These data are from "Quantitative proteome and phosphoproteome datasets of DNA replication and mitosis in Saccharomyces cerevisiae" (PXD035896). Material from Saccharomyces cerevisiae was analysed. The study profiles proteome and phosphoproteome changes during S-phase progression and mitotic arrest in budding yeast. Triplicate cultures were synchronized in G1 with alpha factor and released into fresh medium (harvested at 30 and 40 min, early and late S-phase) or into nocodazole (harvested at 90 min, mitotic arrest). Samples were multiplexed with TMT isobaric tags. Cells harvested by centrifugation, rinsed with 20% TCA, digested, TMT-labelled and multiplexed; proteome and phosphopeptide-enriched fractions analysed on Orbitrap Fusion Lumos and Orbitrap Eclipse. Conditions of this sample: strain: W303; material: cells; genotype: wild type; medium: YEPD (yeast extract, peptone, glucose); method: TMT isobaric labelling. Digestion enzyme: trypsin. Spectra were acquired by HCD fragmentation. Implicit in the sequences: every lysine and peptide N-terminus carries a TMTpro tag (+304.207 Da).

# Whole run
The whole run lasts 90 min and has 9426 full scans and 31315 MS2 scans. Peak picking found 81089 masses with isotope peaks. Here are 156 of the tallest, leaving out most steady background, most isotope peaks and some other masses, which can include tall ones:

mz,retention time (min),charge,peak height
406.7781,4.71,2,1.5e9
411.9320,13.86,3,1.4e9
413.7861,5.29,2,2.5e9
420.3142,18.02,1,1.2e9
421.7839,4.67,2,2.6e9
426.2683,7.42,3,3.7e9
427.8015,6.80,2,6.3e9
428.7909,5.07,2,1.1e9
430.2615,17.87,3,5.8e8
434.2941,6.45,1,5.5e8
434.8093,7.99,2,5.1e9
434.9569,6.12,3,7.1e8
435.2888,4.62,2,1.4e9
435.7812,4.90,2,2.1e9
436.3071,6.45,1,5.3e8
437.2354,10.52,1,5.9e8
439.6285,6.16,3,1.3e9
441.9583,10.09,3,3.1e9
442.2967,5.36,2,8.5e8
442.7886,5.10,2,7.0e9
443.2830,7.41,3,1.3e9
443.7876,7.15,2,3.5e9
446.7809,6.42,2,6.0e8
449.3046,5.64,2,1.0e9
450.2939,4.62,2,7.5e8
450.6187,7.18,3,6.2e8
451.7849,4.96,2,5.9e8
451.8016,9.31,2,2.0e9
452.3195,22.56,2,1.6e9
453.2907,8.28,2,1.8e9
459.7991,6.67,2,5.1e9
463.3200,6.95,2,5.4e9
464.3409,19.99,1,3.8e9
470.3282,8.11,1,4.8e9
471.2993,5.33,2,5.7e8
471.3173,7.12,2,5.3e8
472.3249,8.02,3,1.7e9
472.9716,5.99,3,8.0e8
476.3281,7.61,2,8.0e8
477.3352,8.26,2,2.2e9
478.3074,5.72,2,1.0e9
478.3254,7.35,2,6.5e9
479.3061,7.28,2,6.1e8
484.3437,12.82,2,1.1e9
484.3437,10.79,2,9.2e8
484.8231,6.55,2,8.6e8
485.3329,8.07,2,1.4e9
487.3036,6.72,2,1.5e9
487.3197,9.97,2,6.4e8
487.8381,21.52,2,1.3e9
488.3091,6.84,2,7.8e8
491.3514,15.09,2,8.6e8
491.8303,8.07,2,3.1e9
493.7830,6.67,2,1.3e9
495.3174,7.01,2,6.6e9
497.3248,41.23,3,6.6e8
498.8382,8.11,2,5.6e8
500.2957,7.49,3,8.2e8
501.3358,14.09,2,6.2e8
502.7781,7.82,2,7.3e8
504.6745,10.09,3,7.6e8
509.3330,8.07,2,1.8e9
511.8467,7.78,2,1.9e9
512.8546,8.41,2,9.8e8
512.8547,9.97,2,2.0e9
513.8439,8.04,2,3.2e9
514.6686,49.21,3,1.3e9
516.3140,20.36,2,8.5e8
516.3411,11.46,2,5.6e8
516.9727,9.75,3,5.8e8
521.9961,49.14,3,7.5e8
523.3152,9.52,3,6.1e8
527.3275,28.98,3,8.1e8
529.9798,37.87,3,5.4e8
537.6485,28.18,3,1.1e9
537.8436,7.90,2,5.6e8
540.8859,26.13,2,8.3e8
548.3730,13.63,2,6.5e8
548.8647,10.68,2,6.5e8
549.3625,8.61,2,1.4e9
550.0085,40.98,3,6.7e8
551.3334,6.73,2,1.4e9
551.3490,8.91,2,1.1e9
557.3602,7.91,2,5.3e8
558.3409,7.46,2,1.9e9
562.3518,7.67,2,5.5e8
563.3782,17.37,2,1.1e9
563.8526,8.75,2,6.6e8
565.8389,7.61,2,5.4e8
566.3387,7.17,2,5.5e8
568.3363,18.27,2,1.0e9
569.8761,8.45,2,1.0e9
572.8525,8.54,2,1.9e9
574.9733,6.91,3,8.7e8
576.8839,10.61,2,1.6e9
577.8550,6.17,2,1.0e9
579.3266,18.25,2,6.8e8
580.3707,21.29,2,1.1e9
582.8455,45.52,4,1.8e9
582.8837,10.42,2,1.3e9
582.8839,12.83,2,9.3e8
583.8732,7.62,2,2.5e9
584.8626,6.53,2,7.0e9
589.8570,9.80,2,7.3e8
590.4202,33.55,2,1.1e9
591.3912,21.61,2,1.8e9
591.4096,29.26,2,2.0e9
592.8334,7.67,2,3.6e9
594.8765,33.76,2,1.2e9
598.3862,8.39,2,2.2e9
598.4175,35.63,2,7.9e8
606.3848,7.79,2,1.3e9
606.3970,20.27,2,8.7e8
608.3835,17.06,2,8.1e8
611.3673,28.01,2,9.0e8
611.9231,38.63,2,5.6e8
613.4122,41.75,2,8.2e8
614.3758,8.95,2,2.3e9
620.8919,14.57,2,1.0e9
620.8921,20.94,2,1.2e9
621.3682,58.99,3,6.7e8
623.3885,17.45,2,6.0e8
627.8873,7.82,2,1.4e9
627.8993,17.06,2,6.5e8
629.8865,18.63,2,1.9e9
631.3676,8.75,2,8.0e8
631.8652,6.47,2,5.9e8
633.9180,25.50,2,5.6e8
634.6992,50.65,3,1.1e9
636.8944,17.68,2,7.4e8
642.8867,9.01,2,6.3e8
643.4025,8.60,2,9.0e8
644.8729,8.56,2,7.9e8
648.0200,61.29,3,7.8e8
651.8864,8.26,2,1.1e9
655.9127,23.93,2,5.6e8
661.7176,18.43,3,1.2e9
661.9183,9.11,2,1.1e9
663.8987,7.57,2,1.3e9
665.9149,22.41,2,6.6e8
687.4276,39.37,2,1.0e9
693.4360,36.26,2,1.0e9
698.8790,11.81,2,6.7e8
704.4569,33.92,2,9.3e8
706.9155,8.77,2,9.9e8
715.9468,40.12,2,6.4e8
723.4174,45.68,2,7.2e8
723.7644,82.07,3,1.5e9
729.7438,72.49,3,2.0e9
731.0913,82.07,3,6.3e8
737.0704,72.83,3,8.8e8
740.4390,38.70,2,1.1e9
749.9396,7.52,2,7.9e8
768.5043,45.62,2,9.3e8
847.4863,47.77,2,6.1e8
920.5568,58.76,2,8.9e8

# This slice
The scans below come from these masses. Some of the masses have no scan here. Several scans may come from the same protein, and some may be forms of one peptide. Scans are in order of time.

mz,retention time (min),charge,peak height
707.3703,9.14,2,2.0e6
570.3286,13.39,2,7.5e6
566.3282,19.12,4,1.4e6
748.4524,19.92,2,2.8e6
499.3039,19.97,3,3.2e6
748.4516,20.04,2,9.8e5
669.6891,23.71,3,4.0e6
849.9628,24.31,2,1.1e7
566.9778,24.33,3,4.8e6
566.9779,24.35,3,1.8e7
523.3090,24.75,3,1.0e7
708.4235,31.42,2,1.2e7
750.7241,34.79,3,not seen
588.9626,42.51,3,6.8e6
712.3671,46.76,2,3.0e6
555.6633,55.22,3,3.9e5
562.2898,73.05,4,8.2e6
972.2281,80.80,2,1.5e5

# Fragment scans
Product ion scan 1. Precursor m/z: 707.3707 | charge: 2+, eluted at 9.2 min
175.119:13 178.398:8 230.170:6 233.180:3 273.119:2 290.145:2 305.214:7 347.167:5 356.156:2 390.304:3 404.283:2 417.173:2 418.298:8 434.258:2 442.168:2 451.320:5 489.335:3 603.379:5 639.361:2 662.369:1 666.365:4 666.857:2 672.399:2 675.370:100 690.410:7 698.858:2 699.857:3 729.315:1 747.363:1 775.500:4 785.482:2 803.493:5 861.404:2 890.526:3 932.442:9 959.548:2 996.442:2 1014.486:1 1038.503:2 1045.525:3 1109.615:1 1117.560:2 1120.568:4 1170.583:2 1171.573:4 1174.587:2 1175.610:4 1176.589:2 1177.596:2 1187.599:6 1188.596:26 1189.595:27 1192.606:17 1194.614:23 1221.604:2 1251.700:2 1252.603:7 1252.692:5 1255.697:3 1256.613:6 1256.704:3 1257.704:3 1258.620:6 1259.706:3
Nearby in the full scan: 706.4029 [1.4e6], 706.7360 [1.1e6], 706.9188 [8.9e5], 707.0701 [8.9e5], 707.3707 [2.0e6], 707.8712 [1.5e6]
Ion assignments: 175.119 (y1) | 273.119 (y2-NH3) | 290.145 (y2) | 305.214 (cleaved tag) | 390.304 (a1) | 418.298 (b1) | 489.335 (b2) | 603.379 (b3) | 672.399 (b4-H2O) | 675.370 (precursor-CH4SO++) | 690.410 (b4) | 698.858 (precursor-NH3++) | 747.363 (y7-CH4SO) | 775.500 (a5) | 785.482 (b5-H2O) | 803.493 (b5) | 861.404 (y8-CH4SO) | 890.526 (b6) | 932.442 (y9-CH4SO) | 959.548 (b7-H2O) | 996.442 (y9) | 1221.604 (b9-H2O)
Best match: LANSISSM[Oxidation]DR, probability 0.99
Source protein: Shuttling pre-60S factor ECM1 (ECM1, P39715)

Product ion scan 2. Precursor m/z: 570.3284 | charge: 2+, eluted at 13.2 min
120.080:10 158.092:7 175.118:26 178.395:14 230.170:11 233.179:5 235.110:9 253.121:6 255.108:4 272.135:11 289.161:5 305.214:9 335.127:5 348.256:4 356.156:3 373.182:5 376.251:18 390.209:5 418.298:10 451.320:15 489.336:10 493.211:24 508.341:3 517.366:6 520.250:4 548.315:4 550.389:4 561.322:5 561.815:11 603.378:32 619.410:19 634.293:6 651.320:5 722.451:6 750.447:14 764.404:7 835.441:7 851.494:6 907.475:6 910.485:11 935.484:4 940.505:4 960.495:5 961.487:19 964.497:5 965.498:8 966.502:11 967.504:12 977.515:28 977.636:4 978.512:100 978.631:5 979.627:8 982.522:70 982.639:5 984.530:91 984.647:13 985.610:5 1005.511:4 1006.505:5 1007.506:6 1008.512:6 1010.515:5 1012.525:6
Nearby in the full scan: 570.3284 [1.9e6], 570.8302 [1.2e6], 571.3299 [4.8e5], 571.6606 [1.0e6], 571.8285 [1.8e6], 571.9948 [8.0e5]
Ion assignments: 120.080 (imm. F) | 158.092 (y1-NH3) | 175.118 (y1) | 272.135 (y2-NH3) | 289.161 (y2) | 305.214 (cleaved tag) | 348.256 (a1) | 373.182 (y3-NH3) | 376.251 (b1) | 390.209 (y3) | 489.336 (b2) | 520.250 (y4-NH3) | 561.322 (precursor-H2O++) | 561.815 (precursor-NH3++) | 603.378 (b3) | 634.293 (y5-NH3) | 651.320 (y5) | 722.451 (a4) | 750.447 (b4) | 764.404 (y6) | 851.494 (b5)
Best match: ALNFTNR, probability 0.99
Source protein: Shuttling pre-60S factor ECM1 (ECM1, P39715)

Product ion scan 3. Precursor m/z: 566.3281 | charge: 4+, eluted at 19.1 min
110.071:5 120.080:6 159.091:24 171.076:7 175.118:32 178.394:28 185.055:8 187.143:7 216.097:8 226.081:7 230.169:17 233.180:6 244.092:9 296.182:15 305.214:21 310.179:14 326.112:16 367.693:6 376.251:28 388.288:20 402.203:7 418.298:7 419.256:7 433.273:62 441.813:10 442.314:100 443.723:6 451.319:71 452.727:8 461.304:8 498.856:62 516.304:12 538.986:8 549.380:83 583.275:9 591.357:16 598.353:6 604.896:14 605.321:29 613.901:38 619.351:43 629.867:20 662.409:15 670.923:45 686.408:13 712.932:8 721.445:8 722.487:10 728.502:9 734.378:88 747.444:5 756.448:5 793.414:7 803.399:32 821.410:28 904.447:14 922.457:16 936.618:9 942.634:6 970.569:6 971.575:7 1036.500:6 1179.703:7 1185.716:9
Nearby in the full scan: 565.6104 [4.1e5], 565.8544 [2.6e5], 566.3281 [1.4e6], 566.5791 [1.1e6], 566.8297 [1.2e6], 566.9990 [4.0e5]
Ion assignments: 159.091 (imm. W) | 216.097 (internal TN) | 226.081 (internal NE-H2O) | 244.092 (internal NE) | 305.214 (cleaved tag) | 376.251 (b1) | 433.273 (b2) | 442.314 (y2++) | 451.319 (y1) | 498.856 (y3++) | 549.380 (y4++) | 591.357 (a3) | 604.896 (y5-H2O++) | 613.901 (y5++) | 619.351 (b3) | 662.409 (y6-NH3++) | 670.923 (y6++) | 712.932 (y7-NH3++) | 721.445 (y7++) | 734.378 (b4) | 756.448 (y8-NH3++) | 793.414 (a5) | 803.399 (b5-H2O) | 821.410 (b5) | 904.447 (b6-H2O) | 922.457 (b6) | 1036.500 (b7)
Best match: AGWDSTNETIKK, probability 0.99
Source protein: Shuttling pre-60S factor ECM1 (ECM1, P39715)

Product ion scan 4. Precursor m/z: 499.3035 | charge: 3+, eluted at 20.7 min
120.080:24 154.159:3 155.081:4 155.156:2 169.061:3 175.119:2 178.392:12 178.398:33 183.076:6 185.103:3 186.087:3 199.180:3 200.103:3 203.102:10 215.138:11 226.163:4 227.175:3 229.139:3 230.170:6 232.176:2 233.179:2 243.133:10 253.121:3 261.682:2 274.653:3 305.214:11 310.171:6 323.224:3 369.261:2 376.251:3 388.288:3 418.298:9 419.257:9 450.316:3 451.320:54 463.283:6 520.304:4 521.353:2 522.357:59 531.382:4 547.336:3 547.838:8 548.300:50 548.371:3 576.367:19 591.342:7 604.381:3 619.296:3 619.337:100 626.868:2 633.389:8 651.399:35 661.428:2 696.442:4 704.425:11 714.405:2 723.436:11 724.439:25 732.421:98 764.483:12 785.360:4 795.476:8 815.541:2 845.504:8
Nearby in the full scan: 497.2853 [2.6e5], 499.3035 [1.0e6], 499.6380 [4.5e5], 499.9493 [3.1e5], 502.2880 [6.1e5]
Ion assignments: 199.180 (internal LL-CO) | 215.138 (internal LE-CO) | 226.163 (y1++) | 227.175 (internal LL) | 243.133 (internal LE) | 261.682 (y2++) | 305.214 (cleaved tag) | 419.257 (b1) | 451.320 (y1) | 520.304 (a2) | 522.357 (y2) | 548.300 (b2) | 591.342 (a3) | 619.337 (b3) | 633.389 (y3-H2O) | 651.399 (y3) | 704.425 (a4) | 714.405 (b4-H2O) | 732.421 (b4) | 764.483 (y4) | 845.504 (b5)
Best match: NEALLEAK, probability 0.99
Source protein: Shuttling pre-60S factor ECM1 (ECM1, P39715)

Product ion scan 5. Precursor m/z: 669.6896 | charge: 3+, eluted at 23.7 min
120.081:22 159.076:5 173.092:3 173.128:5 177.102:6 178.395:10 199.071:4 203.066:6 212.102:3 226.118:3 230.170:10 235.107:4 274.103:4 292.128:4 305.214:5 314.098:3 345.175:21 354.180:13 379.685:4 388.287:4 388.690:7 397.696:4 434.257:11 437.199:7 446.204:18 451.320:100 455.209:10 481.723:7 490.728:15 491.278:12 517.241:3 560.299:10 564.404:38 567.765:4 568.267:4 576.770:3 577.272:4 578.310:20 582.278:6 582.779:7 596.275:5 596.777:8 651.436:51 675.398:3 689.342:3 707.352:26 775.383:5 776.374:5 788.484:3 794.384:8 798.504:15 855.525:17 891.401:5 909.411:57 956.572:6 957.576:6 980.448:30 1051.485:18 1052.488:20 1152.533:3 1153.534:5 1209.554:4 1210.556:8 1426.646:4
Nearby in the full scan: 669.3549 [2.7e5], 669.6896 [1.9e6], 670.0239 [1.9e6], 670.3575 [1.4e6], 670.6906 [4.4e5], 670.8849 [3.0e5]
Ion assignments: 120.081 (imm. F) | 159.076 (internal TG) | 173.092 (internal AT) | 203.066 (internal SD) | 235.107 (internal FS) | 274.103 (internal GSE) | 292.128 (internal GFS) | 305.214 (cleaved tag) | 434.257 (b1) | 451.320 (y1) | 491.278 (b2) | 560.299 (b3-H2O) | 564.404 (y2) | 578.310 (b3) | 651.436 (y3) | 689.342 (b4-H2O) | 707.352 (b4) | 776.374 (b5-H2O) | 794.384 (b5) | 798.504 (y4) | 855.525 (y5) | 891.401 (b6-H2O) | 909.411 (b6) | 956.572 (y6) | 957.576 (y6 M+1) | 980.448 (b7) | 1051.485 (b8) | 1052.488 (b8 M+1) | 1152.533 (b9) | 1153.534 (b9 M+1) | 1209.554 (b10)
Best match: EGSESDAATGFSIK, probability 0.99
Source protein: Cell wall protein CWP1 (CWP1, P28319)

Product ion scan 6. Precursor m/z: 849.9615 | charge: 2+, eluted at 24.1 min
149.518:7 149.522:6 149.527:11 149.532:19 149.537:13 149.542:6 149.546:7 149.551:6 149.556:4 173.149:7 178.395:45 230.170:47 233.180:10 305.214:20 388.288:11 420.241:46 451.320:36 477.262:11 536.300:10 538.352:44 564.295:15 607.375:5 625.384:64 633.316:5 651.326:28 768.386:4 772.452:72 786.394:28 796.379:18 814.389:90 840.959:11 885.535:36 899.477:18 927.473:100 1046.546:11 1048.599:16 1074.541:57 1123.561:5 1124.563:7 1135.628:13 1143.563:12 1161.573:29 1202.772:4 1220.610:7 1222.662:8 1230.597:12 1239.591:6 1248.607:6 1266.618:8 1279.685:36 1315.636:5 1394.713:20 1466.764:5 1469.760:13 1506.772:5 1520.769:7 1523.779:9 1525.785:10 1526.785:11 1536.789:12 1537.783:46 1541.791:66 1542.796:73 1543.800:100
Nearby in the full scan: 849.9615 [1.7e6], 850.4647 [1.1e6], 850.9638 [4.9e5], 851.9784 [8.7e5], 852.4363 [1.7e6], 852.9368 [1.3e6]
Ion assignments: 305.214 (cleaved tag) | 420.241 (b1) | 451.320 (y1) | 477.262 (b2) | 536.300 (a3) | 538.352 (y2) | 564.295 (b3) | 607.375 (y3-H2O) | 625.384 (y3) | 633.316 (b4-H2O) | 651.326 (b4) | 772.452 (y4) | 786.394 (a5) | 796.379 (b5-H2O) | 814.389 (b5) | 840.959 (precursor-H2O++) | 885.535 (y5) | 899.477 (a6) | 927.473 (b6) | 1046.546 (a7) | 1048.599 (y6) | 1074.541 (b7) | 1135.628 (y7) | 1143.563 (b8-H2O) | 1161.573 (b8) | 1220.610 (a9) | 1222.662 (y8) | 1230.597 (b9-H2O) | 1248.607 (b9) | 1279.685 (y9)
Best match: DGSSYIFSSK, probability 0.99
Source protein: Cell wall protein CWP1 (CWP1, P28319)

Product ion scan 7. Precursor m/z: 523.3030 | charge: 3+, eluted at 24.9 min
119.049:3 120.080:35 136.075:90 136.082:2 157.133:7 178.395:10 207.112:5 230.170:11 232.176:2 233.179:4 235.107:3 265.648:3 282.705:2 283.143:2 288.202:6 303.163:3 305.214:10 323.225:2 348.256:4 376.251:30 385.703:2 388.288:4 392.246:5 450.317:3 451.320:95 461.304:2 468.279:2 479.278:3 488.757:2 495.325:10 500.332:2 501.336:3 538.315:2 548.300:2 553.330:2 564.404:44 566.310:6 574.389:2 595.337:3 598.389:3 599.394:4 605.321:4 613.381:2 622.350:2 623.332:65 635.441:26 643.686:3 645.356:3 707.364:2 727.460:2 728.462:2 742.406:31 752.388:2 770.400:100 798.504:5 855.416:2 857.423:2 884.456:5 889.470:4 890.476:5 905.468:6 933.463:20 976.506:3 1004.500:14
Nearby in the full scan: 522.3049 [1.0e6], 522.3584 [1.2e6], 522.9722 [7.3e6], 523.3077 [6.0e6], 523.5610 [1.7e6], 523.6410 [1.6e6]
Ion assignments: 120.080 (imm. F) | 136.075 (imm. Y) | 207.112 (internal YA-CO) | 235.107 (internal YA) | 282.705 (y2++) | 305.214 (cleaved tag) | 392.246 (b1) | 451.320 (y1) | 479.278 (b2) | 538.315 (a3) | 548.300 (b3-H2O) | 564.404 (y2) | 566.310 (b3) | 595.337 (a4) | 605.321 (b4-H2O) | 623.332 (b4) | 635.441 (y3) | 742.406 (a5) | 752.388 (b5-H2O) | 770.400 (b5) | 798.504 (y4) | 905.468 (a6) | 933.463 (b6) | 976.506 (a7) | 1004.500 (b7)
Best match: SSSGFYAIK, probability 0.99
Source protein: Cell wall protein CWP1 (CWP1, P28319)

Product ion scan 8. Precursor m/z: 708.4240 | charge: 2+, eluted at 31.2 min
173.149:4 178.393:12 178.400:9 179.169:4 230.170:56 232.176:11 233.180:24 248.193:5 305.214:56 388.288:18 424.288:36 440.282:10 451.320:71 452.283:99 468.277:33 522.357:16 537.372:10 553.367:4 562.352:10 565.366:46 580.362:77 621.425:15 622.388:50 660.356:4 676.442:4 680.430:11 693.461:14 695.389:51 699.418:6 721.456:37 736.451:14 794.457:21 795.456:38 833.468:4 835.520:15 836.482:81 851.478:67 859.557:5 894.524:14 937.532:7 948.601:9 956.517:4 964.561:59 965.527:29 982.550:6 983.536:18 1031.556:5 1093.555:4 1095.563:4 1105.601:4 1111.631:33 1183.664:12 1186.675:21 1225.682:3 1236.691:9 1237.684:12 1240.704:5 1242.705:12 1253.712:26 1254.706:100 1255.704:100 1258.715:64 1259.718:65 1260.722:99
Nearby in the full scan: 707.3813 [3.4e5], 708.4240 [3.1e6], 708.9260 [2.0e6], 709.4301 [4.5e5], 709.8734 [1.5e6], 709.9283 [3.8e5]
Ion assignments: 305.214 (cleaved tag) | 424.288 (a1) | 451.320 (y1) | 452.283 (b1) | 537.372 (a2) | 562.352 (y2-H2O) | 565.366 (b2) | 580.362 (y2) | 622.388 (b3) | 693.461 (a4) | 695.389 (y3) | 699.418 (precursor-H2O++) | 721.456 (b4) | 794.457 (y4) | 833.468 (y5-H2O) | 836.482 (b5) | 851.478 (y5) | 937.532 (a6) | 964.561 (y6) | 965.527 (b6)
Best match: FLGVDEK, probability 0.99
Source protein: Ribosomal RNA-processing protein 17 (RRP17, Q04031)

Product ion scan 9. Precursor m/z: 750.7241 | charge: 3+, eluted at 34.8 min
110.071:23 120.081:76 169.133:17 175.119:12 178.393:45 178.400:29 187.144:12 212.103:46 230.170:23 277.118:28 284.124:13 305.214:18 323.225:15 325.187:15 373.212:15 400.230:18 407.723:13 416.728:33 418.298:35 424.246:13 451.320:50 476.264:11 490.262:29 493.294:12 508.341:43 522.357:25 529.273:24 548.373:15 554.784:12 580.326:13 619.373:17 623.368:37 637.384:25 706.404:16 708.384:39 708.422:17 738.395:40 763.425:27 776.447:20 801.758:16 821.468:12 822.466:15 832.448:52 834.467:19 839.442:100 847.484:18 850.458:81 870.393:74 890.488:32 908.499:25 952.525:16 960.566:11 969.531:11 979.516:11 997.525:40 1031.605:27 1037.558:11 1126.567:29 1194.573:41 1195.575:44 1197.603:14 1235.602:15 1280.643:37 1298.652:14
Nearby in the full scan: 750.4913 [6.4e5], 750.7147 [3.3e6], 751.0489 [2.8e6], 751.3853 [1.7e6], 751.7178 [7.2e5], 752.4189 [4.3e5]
Ion assignments: 120.081 (imm. F) | 277.118 (internal FE) | 305.214 (cleaved tag) | 418.298 (b1) | 451.320 (y1) | 508.341 (y2) | 619.373 (b4) | 623.368 (y3) | 706.404 (b5) | 738.395 (y4) | 763.425 (b6) | 822.466 (a7) | 832.448 (b7-H2O) | 839.442 (y5) | 850.458 (b7) | 952.525 (y6) | 969.531 (a8) | 979.516 (b8-H2O) | 997.525 (b8) | 1126.567 (b9) | 1197.603 (b10) | 1280.643 (b11-H2O) | 1298.652 (b11)
Best match: LGSGSGSFEATITDDGK, probability 0.90
Source protein: Cell wall protein CWP1 (CWP1, P28319)

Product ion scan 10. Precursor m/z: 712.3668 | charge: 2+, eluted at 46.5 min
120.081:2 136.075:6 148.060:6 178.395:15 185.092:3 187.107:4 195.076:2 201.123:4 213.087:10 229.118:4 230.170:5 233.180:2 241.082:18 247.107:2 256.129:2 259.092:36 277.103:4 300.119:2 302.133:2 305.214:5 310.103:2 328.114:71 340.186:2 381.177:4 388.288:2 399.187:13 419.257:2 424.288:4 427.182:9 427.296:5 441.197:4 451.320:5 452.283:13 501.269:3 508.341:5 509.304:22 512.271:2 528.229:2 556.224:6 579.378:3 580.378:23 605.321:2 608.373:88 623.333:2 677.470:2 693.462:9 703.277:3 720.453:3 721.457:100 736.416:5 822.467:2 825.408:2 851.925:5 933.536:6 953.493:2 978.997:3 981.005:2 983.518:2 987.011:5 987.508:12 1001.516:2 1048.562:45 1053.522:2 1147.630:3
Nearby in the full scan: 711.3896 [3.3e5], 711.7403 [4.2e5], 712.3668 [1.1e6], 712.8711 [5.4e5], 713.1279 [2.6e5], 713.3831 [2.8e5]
Ion assignments: 120.081 (imm. F) | 148.060 (y1) | 185.092 (internal PD-CO) | 201.123 (internal VE-CO) | 213.087 (internal PD) | 229.118 (internal VE) | 259.092 (y2-H2O) | 277.103 (y2) | 305.214 (cleaved tag) | 328.114 (internal PDD) | 424.288 (a1) | 427.182 (internal PDDV) | 441.197 (internal LPDD) | 452.283 (b1) | 509.304 (b2) | 556.224 (internal PDDVE) | 580.378 (a3) | 608.373 (b3) | 693.462 (a4) | 703.277 (y6) | 721.457 (b4) | 933.536 (b6) | 1048.562 (b7) | 1147.630 (b8)
Best match: FGVLPDDVEE, probability 0.99
Source protein: Shuttling pre-60S factor ECM1 (ECM1, P39715)

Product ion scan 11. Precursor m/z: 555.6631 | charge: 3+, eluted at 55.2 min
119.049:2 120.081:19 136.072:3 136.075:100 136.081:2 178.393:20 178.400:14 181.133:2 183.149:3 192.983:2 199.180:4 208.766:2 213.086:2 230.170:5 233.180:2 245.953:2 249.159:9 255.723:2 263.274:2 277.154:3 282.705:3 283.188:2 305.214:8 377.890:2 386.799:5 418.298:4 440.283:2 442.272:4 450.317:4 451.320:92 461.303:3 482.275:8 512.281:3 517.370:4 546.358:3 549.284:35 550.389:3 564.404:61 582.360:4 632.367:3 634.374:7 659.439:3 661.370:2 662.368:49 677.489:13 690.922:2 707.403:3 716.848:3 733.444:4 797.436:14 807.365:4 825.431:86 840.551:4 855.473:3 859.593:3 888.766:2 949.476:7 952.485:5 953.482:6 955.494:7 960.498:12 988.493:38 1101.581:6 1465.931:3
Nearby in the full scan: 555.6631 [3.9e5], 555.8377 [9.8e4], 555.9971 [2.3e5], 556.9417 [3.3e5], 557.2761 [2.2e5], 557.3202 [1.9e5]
Ion assignments: 136.075 (imm. Y) | 249.159 (internal YL-CO) | 277.154 (internal YL) | 282.705 (y2++) | 305.214 (cleaved tag) | 418.298 (b1) | 451.320 (y1) | 564.404 (y2) | 677.489 (y3) | 797.436 (a4) | 825.431 (b4) | 840.551 (y4) | 960.498 (a5) | 988.493 (b5) | 1101.581 (b6)
Best match: LYDEYLLK, probability 0.95
Source protein: MIOREX complex component 12 (MRX12, P47084)

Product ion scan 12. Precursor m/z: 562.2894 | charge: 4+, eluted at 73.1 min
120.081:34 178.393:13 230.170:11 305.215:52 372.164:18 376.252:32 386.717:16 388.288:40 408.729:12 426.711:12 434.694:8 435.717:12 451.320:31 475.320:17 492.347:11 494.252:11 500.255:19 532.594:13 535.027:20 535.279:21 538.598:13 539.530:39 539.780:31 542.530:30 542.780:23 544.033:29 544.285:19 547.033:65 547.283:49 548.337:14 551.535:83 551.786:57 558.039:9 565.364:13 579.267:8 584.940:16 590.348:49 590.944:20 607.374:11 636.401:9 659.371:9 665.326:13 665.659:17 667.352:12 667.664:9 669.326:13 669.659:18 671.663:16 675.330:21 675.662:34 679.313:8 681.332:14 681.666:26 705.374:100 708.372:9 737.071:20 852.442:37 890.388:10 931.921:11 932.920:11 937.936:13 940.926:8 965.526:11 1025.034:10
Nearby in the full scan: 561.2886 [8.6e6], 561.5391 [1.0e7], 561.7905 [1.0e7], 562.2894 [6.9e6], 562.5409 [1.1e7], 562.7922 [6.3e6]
Ion assignments: no ion series assigned
Best match: not identified

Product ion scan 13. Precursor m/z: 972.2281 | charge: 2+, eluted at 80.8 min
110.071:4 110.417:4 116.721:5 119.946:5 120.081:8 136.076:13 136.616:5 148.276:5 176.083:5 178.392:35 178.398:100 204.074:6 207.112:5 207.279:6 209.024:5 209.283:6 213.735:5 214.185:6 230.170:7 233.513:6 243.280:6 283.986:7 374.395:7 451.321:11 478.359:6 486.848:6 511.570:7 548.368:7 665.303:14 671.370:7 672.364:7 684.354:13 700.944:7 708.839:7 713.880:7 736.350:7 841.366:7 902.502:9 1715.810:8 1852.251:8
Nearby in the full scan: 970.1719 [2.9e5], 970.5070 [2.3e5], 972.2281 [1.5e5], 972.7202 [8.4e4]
Ion assignments: no ion series assigned
Best match: none found

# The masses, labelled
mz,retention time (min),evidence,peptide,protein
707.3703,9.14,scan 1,LANSISSM[Oxidation]DR,ECM1
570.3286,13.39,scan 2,ALNFTNR,ECM1
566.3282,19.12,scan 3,AGWDSTNETIKK,ECM1
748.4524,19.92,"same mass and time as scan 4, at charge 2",NEALLEAK,ECM1
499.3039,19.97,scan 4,NEALLEAK,ECM1
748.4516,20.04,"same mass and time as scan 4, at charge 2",NEALLEAK,ECM1
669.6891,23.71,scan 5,EGSESDAATGFSIK,CWP1
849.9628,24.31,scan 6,DGSSYIFSSK,CWP1
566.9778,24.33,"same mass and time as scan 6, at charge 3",DGSSYIFSSK,CWP1
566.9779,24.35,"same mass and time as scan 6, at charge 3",DGSSYIFSSK,CWP1
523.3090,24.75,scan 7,SSSGFYAIK,CWP1
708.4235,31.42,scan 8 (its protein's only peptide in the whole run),FLGVDEK,RRP17 (rests on one peptide)
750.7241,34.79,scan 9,LGSGSGSFEATITDDGK,CWP1
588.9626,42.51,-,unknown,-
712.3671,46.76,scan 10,FGVLPDDVEE,ECM1
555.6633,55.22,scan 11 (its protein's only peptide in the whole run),LYDEYLLK,MRX12 (rests on one peptide)
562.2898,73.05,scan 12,unknown,-
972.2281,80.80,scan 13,unknown,-

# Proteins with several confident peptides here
- Scans 1, 2, 3, 4 and 10: 5 peptides of Shuttling pre-60S factor ECM1 (ECM1, P39715). These scans cover residues 71-78, 101-110, 116-122, 143-154 and 203-212 of its 212 residues.
- Scans 5, 6, 7 and 9: 4 peptides of Cell wall protein CWP1 (CWP1, P28319). These scans cover residues 50-66, 85-98 and 106-124 of its 239 residues.